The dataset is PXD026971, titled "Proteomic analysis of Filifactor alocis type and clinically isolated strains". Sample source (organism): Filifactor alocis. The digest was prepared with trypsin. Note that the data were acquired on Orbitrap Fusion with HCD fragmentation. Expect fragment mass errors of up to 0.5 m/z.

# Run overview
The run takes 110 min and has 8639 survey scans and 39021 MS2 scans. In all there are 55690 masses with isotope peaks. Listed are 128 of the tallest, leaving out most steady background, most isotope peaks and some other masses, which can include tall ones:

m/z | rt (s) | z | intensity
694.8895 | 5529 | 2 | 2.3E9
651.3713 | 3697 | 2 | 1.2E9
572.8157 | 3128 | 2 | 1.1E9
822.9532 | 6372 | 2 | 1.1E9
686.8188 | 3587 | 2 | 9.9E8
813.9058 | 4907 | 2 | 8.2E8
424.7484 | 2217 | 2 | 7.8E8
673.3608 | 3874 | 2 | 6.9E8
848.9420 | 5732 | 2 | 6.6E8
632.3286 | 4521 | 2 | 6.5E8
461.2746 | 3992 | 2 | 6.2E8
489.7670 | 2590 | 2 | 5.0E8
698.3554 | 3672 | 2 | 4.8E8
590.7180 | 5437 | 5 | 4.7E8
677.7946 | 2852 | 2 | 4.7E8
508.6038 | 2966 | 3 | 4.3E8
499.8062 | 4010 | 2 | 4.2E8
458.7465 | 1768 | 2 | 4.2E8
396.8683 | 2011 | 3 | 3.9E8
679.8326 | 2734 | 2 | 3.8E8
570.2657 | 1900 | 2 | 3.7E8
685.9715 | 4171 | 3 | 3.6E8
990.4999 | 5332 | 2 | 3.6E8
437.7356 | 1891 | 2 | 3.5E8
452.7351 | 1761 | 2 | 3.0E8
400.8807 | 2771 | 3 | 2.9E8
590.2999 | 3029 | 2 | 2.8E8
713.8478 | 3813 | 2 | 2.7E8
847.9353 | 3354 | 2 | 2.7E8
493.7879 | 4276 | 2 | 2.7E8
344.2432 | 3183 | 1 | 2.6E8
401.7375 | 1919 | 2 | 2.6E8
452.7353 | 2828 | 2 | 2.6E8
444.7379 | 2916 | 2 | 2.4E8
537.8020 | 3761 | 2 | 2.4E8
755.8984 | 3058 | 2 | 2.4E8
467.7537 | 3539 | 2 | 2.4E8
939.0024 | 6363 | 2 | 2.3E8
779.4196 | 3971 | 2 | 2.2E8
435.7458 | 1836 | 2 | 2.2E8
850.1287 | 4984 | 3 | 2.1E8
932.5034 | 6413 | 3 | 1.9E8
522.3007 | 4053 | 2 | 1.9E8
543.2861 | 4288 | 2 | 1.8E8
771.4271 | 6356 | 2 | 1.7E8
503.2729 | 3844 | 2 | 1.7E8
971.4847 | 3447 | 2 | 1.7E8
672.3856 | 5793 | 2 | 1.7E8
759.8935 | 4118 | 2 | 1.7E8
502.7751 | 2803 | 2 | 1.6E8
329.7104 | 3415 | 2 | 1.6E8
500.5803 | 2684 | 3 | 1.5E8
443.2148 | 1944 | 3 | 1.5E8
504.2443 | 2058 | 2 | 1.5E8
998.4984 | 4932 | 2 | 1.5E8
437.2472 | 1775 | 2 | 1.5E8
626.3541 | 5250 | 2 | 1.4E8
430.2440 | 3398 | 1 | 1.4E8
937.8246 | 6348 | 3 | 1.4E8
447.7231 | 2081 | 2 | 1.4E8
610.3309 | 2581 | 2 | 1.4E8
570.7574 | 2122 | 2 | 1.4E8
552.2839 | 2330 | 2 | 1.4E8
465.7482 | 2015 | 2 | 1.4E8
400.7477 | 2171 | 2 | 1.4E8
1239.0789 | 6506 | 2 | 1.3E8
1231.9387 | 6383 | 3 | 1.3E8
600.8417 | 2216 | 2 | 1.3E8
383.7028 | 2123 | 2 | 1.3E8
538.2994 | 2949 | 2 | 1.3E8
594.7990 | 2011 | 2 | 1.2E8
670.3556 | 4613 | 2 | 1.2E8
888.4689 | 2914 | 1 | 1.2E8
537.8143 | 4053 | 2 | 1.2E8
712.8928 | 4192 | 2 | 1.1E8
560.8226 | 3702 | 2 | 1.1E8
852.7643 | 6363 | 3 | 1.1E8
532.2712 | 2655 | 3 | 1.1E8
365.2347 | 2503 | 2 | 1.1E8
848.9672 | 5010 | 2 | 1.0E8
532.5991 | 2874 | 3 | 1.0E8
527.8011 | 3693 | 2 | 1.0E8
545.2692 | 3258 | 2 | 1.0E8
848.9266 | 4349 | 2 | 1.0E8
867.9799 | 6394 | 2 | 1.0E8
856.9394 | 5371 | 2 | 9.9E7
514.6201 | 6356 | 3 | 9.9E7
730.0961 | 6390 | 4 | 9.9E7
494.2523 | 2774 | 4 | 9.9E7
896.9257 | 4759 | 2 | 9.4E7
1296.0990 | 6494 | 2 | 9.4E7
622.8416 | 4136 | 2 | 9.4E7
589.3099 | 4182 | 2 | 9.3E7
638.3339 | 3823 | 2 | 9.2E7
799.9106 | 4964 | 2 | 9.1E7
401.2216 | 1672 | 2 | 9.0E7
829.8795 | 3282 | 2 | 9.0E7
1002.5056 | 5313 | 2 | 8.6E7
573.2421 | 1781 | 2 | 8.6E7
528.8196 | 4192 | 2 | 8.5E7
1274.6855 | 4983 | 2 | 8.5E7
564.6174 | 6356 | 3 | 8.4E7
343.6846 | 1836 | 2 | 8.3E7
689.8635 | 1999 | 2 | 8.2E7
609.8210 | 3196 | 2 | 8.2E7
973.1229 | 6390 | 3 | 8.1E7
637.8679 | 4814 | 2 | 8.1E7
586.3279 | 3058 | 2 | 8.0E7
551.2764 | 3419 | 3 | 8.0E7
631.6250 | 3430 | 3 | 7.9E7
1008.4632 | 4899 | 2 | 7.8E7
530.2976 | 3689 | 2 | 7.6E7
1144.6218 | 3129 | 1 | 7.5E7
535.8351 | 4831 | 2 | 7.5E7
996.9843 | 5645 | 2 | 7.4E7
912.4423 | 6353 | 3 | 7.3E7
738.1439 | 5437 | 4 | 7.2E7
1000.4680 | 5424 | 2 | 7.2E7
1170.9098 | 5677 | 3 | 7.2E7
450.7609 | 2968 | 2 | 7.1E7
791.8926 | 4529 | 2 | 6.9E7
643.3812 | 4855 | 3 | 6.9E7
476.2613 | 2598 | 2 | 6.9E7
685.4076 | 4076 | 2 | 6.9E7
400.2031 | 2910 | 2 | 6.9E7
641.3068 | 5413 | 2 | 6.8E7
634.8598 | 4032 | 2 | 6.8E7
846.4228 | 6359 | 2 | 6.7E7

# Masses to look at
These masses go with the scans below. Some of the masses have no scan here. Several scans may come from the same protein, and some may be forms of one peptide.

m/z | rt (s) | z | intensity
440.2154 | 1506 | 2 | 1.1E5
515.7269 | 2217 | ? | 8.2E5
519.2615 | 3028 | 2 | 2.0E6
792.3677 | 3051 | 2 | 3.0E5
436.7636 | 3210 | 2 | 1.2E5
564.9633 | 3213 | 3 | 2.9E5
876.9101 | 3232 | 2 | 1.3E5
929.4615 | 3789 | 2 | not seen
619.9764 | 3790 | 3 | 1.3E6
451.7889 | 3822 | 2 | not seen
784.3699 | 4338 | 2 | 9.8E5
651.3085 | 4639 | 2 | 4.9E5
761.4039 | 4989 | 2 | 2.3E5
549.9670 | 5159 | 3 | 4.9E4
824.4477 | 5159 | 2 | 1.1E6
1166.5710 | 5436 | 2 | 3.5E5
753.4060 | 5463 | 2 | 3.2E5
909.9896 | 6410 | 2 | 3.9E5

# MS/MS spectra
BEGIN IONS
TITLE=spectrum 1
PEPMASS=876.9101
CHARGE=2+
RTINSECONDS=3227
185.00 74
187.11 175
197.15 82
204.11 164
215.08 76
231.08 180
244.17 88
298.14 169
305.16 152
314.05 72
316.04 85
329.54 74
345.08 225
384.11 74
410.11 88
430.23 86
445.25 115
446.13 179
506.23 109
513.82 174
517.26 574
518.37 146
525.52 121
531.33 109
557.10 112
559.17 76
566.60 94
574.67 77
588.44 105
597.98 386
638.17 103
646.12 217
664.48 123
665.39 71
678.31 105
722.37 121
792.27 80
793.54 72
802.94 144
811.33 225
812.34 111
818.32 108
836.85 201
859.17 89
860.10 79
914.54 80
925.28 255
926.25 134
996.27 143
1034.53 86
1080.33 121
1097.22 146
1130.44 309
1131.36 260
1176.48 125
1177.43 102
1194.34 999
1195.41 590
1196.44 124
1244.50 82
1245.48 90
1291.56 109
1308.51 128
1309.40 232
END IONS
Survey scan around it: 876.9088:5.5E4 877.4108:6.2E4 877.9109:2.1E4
Peak annotations: 204.11 y2+; 305.16 y3+; 517.26 y5+; 811.33 y7+; 925.28 y8+; 996.27 y9+; 1097.22 y10+; 1194.34 y11+; 597.98 y11++; 1308.51 y12+; 215.08 b2+; 316.04 b3+; 445.25 b4+; 559.17 b5+; 1080.33 y10-NH3+; 1176.48 y11-H2O+; 1291.56 y12-NH3+; 197.15 b2-H2O+; 298.14 b3-H2O+; 638.17 b6-H2O+; 187.11 a2+; 531.33 a5+; 914.54 a9+; 518.37 y5+ isotope; 812.34 y7+ isotope; 926.25 y8+ isotope; 1177.43 y11-H2O+ isotope; 1195.41 y11+ isotope
Assignment: ITTENPTANFM(ox)PDTGK
ID confidence: secure, 99%
Other possibilities: none
From: Pyruvate carboxylase (pyc, D6GSB6)

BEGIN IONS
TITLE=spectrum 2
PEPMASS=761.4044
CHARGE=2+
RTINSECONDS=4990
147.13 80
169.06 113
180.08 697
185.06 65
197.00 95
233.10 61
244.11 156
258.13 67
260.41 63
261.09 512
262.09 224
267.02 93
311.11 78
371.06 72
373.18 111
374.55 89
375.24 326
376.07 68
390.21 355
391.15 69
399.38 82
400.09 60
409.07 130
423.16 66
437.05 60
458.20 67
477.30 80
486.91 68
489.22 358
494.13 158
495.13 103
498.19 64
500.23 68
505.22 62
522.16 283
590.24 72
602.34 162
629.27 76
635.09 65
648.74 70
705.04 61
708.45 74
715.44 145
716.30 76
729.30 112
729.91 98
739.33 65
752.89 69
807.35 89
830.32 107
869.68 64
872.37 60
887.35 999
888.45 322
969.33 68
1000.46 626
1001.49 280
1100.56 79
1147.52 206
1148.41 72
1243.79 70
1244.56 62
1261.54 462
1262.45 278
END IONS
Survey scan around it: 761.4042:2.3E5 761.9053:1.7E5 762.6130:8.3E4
Peak annotations: 147.13 y1+; 390.21 y3+; 489.22 y4+; 602.34 y5+; 715.44 y6+; 830.32 y7+; 887.35 y8+; 1000.46 y9+; 1147.52 y10+; 1261.54 y11+; 705.04 y12++; 261.09 b2+; 375.24 b3+; 522.16 b4+; 635.09 b5+; 807.35 b7+; 258.13 y2-H2O+; 373.18 y3-NH3+; 505.22 b4-NH3+; 233.10 a2+; 494.13 a4+; 376.07 b3+ isotope; 391.15 y3+ isotope; 716.30 y6+ isotope; 888.45 y8+ isotope; 1001.49 y9+ isotope; 1148.41 y10+ isotope; 1262.45 y11+ isotope
Assignment: LM(ox)NFIGDIIVNEK
ID confidence: secure, 99%
Other possibilities: none
From: Pyruvate carboxylase (pyc, D6GSB6)

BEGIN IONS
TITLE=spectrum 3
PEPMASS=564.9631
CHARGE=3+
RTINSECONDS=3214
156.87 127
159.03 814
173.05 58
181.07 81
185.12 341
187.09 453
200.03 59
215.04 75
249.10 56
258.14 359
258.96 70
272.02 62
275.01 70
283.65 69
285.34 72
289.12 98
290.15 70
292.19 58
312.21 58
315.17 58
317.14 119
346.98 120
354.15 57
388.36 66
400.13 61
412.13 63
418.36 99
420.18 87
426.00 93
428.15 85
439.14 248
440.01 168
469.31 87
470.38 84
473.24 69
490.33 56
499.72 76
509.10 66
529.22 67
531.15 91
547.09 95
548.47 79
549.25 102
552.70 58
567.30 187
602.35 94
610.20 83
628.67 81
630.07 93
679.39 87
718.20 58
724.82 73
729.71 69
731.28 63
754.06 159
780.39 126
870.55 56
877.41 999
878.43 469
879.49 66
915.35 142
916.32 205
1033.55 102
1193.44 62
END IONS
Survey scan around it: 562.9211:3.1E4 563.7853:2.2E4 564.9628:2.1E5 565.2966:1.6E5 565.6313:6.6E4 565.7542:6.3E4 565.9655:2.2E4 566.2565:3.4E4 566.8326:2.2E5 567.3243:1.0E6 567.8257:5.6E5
Peak annotations: 275.01 y2+; 412.13 y3+; 469.31 y4+; 283.65 y5++; 679.39 y6+; 780.39 y7+; 877.41 y8+; 439.14 y8++; 1033.55 y10+; 1193.44 y11+; 754.06 y14++; 187.09 b2+; 258.14 b3+; 549.25 y5-NH3+; 159.03 a2+; 878.43 y8+ isotope
Assignment: SVALEC(cam)GVPTIPGHQK
ID confidence: secure, 99%
Other possibilities: none
From: Pyruvate carboxylase (pyc, D6GSB6)

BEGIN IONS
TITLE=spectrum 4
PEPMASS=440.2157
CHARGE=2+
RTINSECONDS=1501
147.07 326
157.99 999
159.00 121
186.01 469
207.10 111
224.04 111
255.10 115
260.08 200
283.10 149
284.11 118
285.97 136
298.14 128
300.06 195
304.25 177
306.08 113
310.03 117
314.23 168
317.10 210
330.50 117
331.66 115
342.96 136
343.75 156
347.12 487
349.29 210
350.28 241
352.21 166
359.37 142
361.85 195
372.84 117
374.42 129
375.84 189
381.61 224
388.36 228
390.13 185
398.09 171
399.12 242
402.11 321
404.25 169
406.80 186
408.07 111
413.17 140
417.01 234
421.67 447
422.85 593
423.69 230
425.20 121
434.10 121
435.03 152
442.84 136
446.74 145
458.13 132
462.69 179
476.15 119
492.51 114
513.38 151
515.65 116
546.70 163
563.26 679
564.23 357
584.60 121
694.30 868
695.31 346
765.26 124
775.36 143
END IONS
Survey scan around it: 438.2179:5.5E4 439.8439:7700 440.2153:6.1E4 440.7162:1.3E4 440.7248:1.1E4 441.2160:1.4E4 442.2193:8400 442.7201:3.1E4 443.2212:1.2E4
Peak annotations: 147.07 y1+; 260.08 y2+; 347.12 y3+; 476.15 y4+; 563.26 y5+; 694.30 y6+; 765.26 y7+; 186.01 b2+; 317.10 b3+; 300.06 b3-NH3+; 157.99 a2+; 695.31 y6+ isotope
Assignment: NAMSESIK
ID confidence: secure, 99%
Other possibilities: none
From: Pyruvate carboxylase (pyc, D6GSB6)

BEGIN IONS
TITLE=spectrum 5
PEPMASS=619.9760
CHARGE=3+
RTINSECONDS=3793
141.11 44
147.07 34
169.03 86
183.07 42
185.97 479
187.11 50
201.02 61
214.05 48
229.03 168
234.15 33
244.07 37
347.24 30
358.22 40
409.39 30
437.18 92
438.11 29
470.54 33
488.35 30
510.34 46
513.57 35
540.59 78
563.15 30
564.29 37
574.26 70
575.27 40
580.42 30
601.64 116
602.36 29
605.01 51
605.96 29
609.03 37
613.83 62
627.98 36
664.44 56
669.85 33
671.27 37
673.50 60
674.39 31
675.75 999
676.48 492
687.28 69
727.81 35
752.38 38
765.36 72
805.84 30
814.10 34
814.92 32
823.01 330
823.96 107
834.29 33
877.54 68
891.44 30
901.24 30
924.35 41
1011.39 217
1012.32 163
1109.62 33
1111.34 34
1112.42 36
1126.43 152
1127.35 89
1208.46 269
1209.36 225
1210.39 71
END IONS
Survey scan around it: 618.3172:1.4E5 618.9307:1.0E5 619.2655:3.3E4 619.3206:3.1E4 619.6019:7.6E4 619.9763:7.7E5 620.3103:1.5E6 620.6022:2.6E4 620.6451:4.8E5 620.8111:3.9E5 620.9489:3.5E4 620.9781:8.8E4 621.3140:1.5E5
Peak annotations: 147.07 y1+; 358.22 y3+; 574.26 y5+; 687.28 y6+; 834.29 y7+; 891.44 y8+; 1111.34 y10+; 1208.46 y11+; 605.01 y11++; 673.50 y12++; 765.36 y14++; 823.01 y15++; 214.05 b2+; 437.18 y8-H2O++; 185.97 a2+; 1209.36 y11+ isotope
Assignment: NVDAIHPGYGFLSENPK
ID confidence: secure, 99%
Other possibilities: none
From: Pyruvate carboxylase (pyc, D6GSB6)

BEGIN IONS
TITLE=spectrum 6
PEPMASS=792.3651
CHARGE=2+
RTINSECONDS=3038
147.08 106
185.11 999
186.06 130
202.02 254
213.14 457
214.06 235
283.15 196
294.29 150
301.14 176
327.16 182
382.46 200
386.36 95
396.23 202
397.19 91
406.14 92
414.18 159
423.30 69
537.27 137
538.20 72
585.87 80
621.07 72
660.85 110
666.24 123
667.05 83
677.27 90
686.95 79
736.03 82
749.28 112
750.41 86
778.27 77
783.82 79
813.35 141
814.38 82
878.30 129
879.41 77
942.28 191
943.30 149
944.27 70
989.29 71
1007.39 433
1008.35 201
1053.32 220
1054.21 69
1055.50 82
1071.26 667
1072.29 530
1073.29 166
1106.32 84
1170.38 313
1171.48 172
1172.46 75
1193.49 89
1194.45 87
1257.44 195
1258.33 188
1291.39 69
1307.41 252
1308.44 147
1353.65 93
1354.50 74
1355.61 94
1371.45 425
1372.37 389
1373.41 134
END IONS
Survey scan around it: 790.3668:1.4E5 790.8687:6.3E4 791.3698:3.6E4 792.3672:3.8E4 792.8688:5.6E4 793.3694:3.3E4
Peak annotations: 147.08 y1+; 423.30 y3+; 537.27 y4+; 666.24 y5+; 813.35 y6+; 942.28 y7+; 1071.26 y8+; 1170.38 y9+; 585.87 y9++; 1257.44 y10+; 1371.45 y11+; 736.03 y12++; 213.14 b2+; 327.16 b3+; 414.18 b4+; 406.14 y3-NH3+; 1053.32 y8-H2O+; 396.23 b4-H2O+; 185.11 a2+; 814.38 y6+ isotope; 1054.21 y8-H2O+ isotope; 1072.29 y8+ isotope; 1171.48 y9+ isotope; 1258.33 y10+ isotope; 1372.37 y11+ isotope
Assignment: IVNSVEEM(ox)ENEFK
ID confidence: secure, 99%
Other possibilities: none
From: Pyruvate carboxylase (pyc, D6GSB6)

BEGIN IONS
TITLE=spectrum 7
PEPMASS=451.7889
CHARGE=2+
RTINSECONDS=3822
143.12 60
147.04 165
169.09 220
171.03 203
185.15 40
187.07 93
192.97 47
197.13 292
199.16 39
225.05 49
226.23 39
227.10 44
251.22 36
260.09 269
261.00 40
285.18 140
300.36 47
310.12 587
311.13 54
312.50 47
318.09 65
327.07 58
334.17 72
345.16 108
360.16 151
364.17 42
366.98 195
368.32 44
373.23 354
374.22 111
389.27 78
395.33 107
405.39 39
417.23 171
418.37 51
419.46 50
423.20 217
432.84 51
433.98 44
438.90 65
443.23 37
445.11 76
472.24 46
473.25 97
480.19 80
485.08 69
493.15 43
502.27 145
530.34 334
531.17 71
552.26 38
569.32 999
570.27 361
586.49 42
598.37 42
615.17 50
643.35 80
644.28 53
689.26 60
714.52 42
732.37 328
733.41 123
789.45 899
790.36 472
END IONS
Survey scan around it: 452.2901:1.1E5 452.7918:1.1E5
Peak annotations: 147.04 y1+; 260.09 y2+; 373.23 y3+; 472.24 y4+; 569.32 y5+; 285.18 y5++; 732.37 y6+; 366.98 y6++; 789.45 y7+; 395.33 y7++; 171.03 b2+; 334.17 b3+; 530.34 b5+; 643.35 b6+; 552.26 y5-NH3+; 143.12 a2+; 502.27 a5+; 374.22 y3+ isotope; 531.17 b5+ isotope; 570.27 y5+ isotope; 733.41 y6+ isotope; 790.36 y7+ isotope
Assignment: IGYPVILK
ID confidence: secure, 99%
Other possibilities: none
From: Pyruvate carboxylase (pyc, D6GSB6)

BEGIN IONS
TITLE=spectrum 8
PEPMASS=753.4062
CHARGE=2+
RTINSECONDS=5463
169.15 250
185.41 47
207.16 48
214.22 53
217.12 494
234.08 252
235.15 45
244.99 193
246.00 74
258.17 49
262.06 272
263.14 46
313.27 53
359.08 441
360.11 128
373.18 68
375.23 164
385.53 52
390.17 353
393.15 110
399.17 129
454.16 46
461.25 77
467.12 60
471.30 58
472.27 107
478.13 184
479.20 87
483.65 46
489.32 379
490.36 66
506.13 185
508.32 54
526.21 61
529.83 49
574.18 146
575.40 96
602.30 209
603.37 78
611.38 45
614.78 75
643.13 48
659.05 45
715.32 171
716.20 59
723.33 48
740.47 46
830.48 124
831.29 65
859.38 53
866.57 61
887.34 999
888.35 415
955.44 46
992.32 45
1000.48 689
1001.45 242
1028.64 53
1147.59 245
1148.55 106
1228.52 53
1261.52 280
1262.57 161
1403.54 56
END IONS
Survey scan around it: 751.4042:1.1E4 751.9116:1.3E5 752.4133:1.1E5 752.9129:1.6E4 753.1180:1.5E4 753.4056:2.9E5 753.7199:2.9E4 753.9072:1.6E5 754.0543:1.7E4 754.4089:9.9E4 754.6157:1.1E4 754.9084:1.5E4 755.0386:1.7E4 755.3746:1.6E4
Compared with scan 2, the neutral mass is about 16.00 Da lighter. Recurring here: that scan's y4+, y5+, y6+, y7+, y8+, y9+, y10+ and y11+. Shifted by that mass: that scan's b2+ to 244.99, b3+ to 359.08, b4+ to 506.13.
Peak annotations: 390.17 y3+; 489.32 y4+; 602.30 y5+; 715.32 y6+; 830.48 y7+; 887.34 y8+; 1000.48 y9+; 1147.59 y10+; 574.18 y10++; 1261.52 y11+; 244.99 b2+; 359.08 b3+; 506.13 b4+; 258.17 y2-H2O+; 373.18 y3-NH3+; 471.30 y4-H2O+; 217.12 a2+; 478.13 a4+; 360.11 b3+ isotope; 490.36 y4+ isotope; 603.37 y5+ isotope; 716.20 y6+ isotope; 831.29 y7+ isotope; 888.35 y8+ isotope; 1001.45 y9+ isotope; 1148.55 y10+ isotope; 1262.57 y11+ isotope
Assignment: LMNFIGDIIVNEK
ID confidence: secure, 99%
Other possibilities: none
From: Pyruvate carboxylase (pyc, D6GSB6)

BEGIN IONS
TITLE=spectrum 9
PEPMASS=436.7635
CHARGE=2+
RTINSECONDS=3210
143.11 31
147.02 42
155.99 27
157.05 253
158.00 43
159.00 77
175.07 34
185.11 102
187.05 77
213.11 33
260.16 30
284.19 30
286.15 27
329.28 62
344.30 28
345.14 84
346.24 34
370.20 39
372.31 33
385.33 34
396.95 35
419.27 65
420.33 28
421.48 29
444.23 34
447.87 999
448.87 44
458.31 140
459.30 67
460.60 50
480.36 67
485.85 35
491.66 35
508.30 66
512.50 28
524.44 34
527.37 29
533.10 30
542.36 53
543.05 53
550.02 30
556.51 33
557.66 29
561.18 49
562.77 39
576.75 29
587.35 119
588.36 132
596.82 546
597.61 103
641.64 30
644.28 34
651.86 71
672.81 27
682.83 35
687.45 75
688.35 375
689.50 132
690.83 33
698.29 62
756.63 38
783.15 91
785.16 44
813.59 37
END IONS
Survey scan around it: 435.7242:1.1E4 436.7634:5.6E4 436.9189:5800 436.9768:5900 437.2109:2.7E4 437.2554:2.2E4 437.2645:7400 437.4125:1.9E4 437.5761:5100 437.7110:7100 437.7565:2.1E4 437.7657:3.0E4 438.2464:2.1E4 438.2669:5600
Peak annotations: 175.07 y1+; 345.14 y3+; 458.31 y4+; 587.35 y5+; 688.35 y6+; 185.11 b2+; 286.15 b3+; 698.29 b7+; 157.05 y1-H2O+ or a2+; 689.50 y6+ isotope
Assignment: ALTELGIR
ID confidence: favoured, 65%
Other possibilities: none
From: Pyruvate carboxylase (pyc, D6GSB6), if the peptide is right

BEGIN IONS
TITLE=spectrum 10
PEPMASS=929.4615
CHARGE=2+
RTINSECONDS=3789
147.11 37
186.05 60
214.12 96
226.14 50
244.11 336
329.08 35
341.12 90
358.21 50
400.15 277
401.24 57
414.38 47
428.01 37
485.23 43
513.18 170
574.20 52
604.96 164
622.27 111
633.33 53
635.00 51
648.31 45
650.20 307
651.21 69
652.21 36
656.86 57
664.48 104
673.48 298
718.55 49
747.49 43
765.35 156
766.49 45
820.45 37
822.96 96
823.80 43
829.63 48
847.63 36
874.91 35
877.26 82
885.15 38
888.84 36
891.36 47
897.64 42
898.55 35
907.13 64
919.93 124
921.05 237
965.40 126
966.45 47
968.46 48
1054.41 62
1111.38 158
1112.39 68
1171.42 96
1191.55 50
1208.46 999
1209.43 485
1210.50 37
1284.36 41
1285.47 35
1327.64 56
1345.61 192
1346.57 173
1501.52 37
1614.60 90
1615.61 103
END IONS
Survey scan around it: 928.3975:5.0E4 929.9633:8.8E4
The same neutral mass as scan 5, at another charge and at about the same time. The peaks in common include scan 5's y5+, y8+, y10+, y11+, y11++, y12++, y14++ and y15++.
Peak annotations: 147.11 y1+; 244.11 y2+; 358.21 y3+; 574.20 y5+; 891.36 y8+; 1054.41 y9+; 1111.38 y10+; 1208.46 y11+; 604.96 y11++; 1345.61 y12+; 673.48 y12++; 765.35 y14++; 822.96 y15++; 214.12 b2+; 329.08 b3+; 400.15 b4+; 513.18 b5+; 650.20 b6+; 1171.42 b11+; 1614.60 b15+; 226.14 y2-H2O+; 341.12 y3-NH3+; 1191.55 y11-NH3+; 1327.64 y12-H2O+; 664.48 y12-H2O++; 633.33 b6-NH3+; 186.05 a2+; 485.23 a5+; 622.27 a6+; 401.24 b4+ isotope; 651.21 b6+ isotope; 1112.39 y10+ isotope; 1209.43 y11+ isotope; 1346.57 y12+ isotope; 1615.61 b15+ isotope
Assignment: NVDAIHPGYGFLSENPK
ID confidence: secure, 99%
Other possibilities: none
From: Pyruvate carboxylase (pyc, D6GSB6)

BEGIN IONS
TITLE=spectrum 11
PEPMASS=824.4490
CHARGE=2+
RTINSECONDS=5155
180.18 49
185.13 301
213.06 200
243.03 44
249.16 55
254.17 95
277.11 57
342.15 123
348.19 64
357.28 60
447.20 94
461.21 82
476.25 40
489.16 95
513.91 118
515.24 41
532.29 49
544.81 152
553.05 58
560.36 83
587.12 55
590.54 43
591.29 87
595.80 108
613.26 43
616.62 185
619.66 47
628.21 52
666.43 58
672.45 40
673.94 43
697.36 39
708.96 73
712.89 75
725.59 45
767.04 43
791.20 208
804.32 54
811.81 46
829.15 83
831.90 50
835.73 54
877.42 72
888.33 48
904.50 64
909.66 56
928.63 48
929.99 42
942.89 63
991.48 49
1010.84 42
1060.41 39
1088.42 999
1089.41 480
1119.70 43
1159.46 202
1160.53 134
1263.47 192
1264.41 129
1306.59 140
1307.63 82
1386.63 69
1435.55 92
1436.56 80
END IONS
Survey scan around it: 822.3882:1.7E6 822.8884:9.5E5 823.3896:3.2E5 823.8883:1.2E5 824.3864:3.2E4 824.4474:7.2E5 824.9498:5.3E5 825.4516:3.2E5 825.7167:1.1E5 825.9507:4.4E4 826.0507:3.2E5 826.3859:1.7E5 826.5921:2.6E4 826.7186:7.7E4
Peak annotations: 476.25 y4+; 591.29 y5+; 791.20 y7+; 904.50 y8+; 991.48 y9+; 1088.42 y10+; 544.81 y10++; 1159.46 y11+; 1306.59 y12+; 1435.55 y13+; 213.06 b2+; 342.15 b3+; 489.16 b4+; 560.36 b5+; 243.03 y2-NH3+; 185.13 a2+; 461.21 a4+; 532.29 a5+; 1089.41 y10+ isotope; 1160.53 y11+ isotope; 1307.63 y12+ isotope; 1436.56 y13+ isotope
Assignment: VIEFAPSISLDESIK
ID confidence: secure, 99%
Other possibilities: none
From: Pyruvate carboxylase (pyc, D6GSB6)

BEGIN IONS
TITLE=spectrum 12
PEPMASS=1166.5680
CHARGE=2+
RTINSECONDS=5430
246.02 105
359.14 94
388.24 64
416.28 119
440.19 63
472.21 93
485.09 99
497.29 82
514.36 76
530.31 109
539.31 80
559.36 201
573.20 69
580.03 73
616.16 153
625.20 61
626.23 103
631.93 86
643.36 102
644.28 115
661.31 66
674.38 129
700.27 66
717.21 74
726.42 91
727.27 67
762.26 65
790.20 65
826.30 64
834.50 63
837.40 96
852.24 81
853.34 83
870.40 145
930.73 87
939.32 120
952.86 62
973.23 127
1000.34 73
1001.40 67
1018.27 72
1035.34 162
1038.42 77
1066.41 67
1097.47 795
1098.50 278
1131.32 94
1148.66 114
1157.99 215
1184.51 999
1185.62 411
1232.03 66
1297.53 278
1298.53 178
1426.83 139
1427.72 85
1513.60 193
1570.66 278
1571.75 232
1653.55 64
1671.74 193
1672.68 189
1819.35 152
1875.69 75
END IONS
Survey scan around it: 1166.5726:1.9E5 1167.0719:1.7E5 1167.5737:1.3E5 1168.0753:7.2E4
Peak annotations: 246.02 y2+; 359.14 y3+; 472.21 y4+; 559.36 y5+; 674.38 y6+; 837.40 y7+; 1000.34 y8+; 1097.47 y9+; 1184.51 y10+; 1297.53 y11+; 1426.83 y12+; 1513.60 y13+; 1570.66 y14+; 1671.74 y15+; 1875.69 y17+; 514.36 b6+; 661.31 b7+; 762.26 b8+; 1035.34 b11+; 1148.66 b12+; 1653.55 y15-H2O+; 440.19 b5-NH3+; 497.29 b6-NH3+; 643.36 b7-H2O+; 644.28 b7-NH3+; 1018.27 b11-NH3+; 1131.32 b12-NH3+; 1098.50 y9+ isotope; 1185.62 y10+ isotope; 1298.53 y11+ isotope; 1427.72 y12+ isotope; 1571.75 y14+ isotope; 1672.68 y15+ isotope
Assignment: LDGGNGFTGSEISPYYDSLLVK
ID confidence: secure, 99%
Other possibilities: none
From: Pyruvate carboxylase (pyc, D6GSB6)

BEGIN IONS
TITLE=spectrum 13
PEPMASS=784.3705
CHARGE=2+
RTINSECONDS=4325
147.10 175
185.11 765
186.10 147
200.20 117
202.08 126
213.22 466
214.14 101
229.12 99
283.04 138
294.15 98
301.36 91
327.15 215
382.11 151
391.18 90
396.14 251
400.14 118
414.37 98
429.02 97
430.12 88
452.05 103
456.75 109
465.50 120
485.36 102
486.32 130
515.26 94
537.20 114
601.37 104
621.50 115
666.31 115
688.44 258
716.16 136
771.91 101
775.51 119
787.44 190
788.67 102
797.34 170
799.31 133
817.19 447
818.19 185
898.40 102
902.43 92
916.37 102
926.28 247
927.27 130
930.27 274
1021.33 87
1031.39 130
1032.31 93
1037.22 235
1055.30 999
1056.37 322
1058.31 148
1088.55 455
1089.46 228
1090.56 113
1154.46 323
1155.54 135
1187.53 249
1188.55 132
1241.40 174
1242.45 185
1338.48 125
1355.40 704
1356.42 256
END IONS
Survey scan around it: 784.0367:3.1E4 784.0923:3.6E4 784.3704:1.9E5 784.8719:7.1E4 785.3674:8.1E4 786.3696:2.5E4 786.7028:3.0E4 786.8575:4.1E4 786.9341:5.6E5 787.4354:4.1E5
Against scan 6, this peptide measures about 15.99 Da lighter. Shared peaks include that scan's b2+, b3+, b4+, y1+, y4+ and y5+. Moved by the same mass: scan 6's y6+ to 797.34, y7+ to 926.28, y8+ to 1055.30, y9+ to 1154.46, y10+ to 1241.40.
Peak annotations: 147.10 y1+; 294.15 y2+; 537.20 y4+; 666.31 y5+; 797.34 y6+; 926.28 y7+; 1055.30 y8+; 1154.46 y9+; 1241.40 y10+; 621.50 y10++; 1355.40 y11+; 213.22 b2+; 327.15 b3+; 414.37 b4+; 902.43 b8+; 1031.39 b9+; 1338.48 y11-NH3+; 396.14 b4-H2O+; 185.11 a2+; 485.36 a5+; 775.51 parent-H2O++; 927.27 y7+ isotope; 1032.31 b9+ isotope; 1056.37 y8+ isotope; 1155.54 y9+ isotope; 1356.42 y11+ isotope
Assignment: IVNSVEEMENEFK
ID confidence: secure, 99%
Other possibilities: none
From: Pyruvate carboxylase (pyc, D6GSB6)

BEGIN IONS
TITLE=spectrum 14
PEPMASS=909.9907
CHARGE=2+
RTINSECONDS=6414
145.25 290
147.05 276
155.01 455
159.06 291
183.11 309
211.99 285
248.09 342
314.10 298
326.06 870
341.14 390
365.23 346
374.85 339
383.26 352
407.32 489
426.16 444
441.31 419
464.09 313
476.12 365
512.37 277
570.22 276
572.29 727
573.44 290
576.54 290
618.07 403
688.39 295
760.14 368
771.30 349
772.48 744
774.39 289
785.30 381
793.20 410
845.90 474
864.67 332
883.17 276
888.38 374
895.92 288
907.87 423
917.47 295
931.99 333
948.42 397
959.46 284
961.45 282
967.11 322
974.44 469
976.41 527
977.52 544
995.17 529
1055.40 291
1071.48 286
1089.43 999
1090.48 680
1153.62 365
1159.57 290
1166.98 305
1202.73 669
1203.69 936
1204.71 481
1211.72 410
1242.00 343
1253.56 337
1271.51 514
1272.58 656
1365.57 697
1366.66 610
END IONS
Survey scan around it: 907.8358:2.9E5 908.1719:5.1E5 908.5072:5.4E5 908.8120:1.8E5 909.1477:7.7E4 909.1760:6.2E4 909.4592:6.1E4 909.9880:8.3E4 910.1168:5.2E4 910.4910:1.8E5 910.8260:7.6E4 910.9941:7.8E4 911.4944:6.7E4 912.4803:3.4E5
Peak annotations: 147.05 y1+; 572.29 y5+; 772.48 y7+; 974.44 y9+; 1089.43 y10+; 1202.73 y11+; 1365.57 y12+; 155.01 b2+; 383.26 b4+; 976.41 b9+; 314.10 y3-NH3+; 441.31 y4-H2O+; 1071.48 y10-H2O+; 573.44 y5+ isotope; 1090.48 y10+ isotope; 1366.66 y12+ isotope
Assignment: GPIDAYLDMASIIQIAK
ID confidence: secure, 99%
Other possibilities: none
From: Pyruvate carboxylase (pyc, D6GSB6)

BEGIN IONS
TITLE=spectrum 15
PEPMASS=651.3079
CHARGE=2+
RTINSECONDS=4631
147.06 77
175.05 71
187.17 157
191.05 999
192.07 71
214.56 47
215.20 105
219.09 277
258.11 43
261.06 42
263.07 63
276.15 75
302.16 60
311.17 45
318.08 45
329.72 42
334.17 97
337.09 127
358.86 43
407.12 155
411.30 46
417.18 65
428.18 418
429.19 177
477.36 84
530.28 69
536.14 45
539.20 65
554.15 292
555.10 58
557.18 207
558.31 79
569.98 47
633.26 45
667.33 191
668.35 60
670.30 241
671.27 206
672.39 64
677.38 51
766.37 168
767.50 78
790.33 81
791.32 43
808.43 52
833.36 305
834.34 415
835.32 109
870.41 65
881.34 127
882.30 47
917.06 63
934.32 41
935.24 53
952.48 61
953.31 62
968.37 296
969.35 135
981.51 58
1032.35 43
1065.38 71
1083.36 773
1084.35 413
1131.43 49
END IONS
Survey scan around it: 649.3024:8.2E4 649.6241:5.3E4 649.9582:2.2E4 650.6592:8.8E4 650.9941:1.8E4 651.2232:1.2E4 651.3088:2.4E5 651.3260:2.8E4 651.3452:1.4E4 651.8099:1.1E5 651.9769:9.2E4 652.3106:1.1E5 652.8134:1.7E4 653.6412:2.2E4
Peak annotations: 147.06 y1+; 276.15 y2+; 407.12 y3+; 554.15 y4+; 667.33 y5+; 766.37 y6+; 881.34 y7+; 968.37 y8+; 1083.36 y9+; 219.09 b2+; 334.17 b3+; 258.11 y2-H2O+; 1065.38 y9-H2O+; 191.05 a2+; 555.10 y4+ isotope; 668.35 y5+ isotope; 767.50 y6+ isotope; 882.30 y7+ isotope; 969.35 y8+ isotope; 1084.35 y9+ isotope
Assignment: AFDSDVIFMEK
ID confidence: secure, 99%
Other possibilities: none
From: Pyruvate carboxylase (pyc, D6GSB6)

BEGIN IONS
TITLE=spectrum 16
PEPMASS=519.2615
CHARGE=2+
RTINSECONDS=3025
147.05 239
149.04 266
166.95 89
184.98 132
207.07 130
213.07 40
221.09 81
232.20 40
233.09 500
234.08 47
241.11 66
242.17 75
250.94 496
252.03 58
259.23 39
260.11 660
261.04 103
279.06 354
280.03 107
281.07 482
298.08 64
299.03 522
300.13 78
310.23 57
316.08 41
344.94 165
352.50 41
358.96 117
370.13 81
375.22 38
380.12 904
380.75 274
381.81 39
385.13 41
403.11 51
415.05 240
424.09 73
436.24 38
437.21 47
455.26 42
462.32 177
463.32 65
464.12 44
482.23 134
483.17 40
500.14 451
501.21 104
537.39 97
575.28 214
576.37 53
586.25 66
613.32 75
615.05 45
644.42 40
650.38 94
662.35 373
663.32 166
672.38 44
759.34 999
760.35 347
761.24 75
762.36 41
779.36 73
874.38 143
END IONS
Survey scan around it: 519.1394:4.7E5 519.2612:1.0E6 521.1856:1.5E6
Peak annotations: 147.05 y1+; 260.11 y2+; 375.22 y3+; 462.32 y4+; 575.28 y5+; 662.35 y6+; 759.34 y7+; 380.12 y7++; 874.38 y8+; 279.06 b2+; 242.17 y2-H2O+; 250.94 a2+; 463.32 y4+ isotope; 576.37 y5+ isotope; 760.35 y7+ isotope
Assignment: YDPSISDIK
ID confidence: secure, 99%
Other possibilities: none
From: Pyruvate carboxylase (pyc, D6GSB6)

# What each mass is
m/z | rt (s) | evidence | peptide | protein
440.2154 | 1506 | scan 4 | NAMSESIK | pyc
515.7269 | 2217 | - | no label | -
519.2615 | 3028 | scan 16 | YDPSISDIK | pyc
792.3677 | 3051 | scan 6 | IVNSVEEM(ox)ENEFK | pyc
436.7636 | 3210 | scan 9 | ALTELGIR (uncertain) | pyc, if the peptide is right
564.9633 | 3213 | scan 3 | SVALEC(cam)GVPTIPGHQK | pyc
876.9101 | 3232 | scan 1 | ITTENPTANFM(ox)PDTGK | pyc
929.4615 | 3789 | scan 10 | NVDAIHPGYGFLSENPK | pyc
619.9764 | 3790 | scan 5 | NVDAIHPGYGFLSENPK | pyc
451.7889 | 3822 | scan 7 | IGYPVILK | pyc
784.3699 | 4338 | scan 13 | IVNSVEEMENEFK | pyc
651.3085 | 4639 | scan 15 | AFDSDVIFMEK | pyc
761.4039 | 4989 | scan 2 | LM(ox)NFIGDIIVNEK | pyc
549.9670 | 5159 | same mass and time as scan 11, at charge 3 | VIEFAPSISLDESIK | pyc
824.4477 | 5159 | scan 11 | VIEFAPSISLDESIK | pyc
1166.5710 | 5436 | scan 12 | LDGGNGFTGSEISPYYDSLLVK | pyc
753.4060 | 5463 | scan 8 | LMNFIGDIIVNEK | pyc
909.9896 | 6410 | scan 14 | GPIDAYLDMASIIQIAK | pyc

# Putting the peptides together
- Scans 1, 2, 3, 4, 5, 6, 7, 8, 10, 11, 12, 13, 14, 15 and 16: 12 peptides of Pyruvate carboxylase (pyc, D6GSB6). These scans cover residues 60-76, 79-95, 126-141, 156-163, 175-206, 243-257, 350-365, 379-400 and 472-493 of its 1142 residues. Scan 9 may belong here too.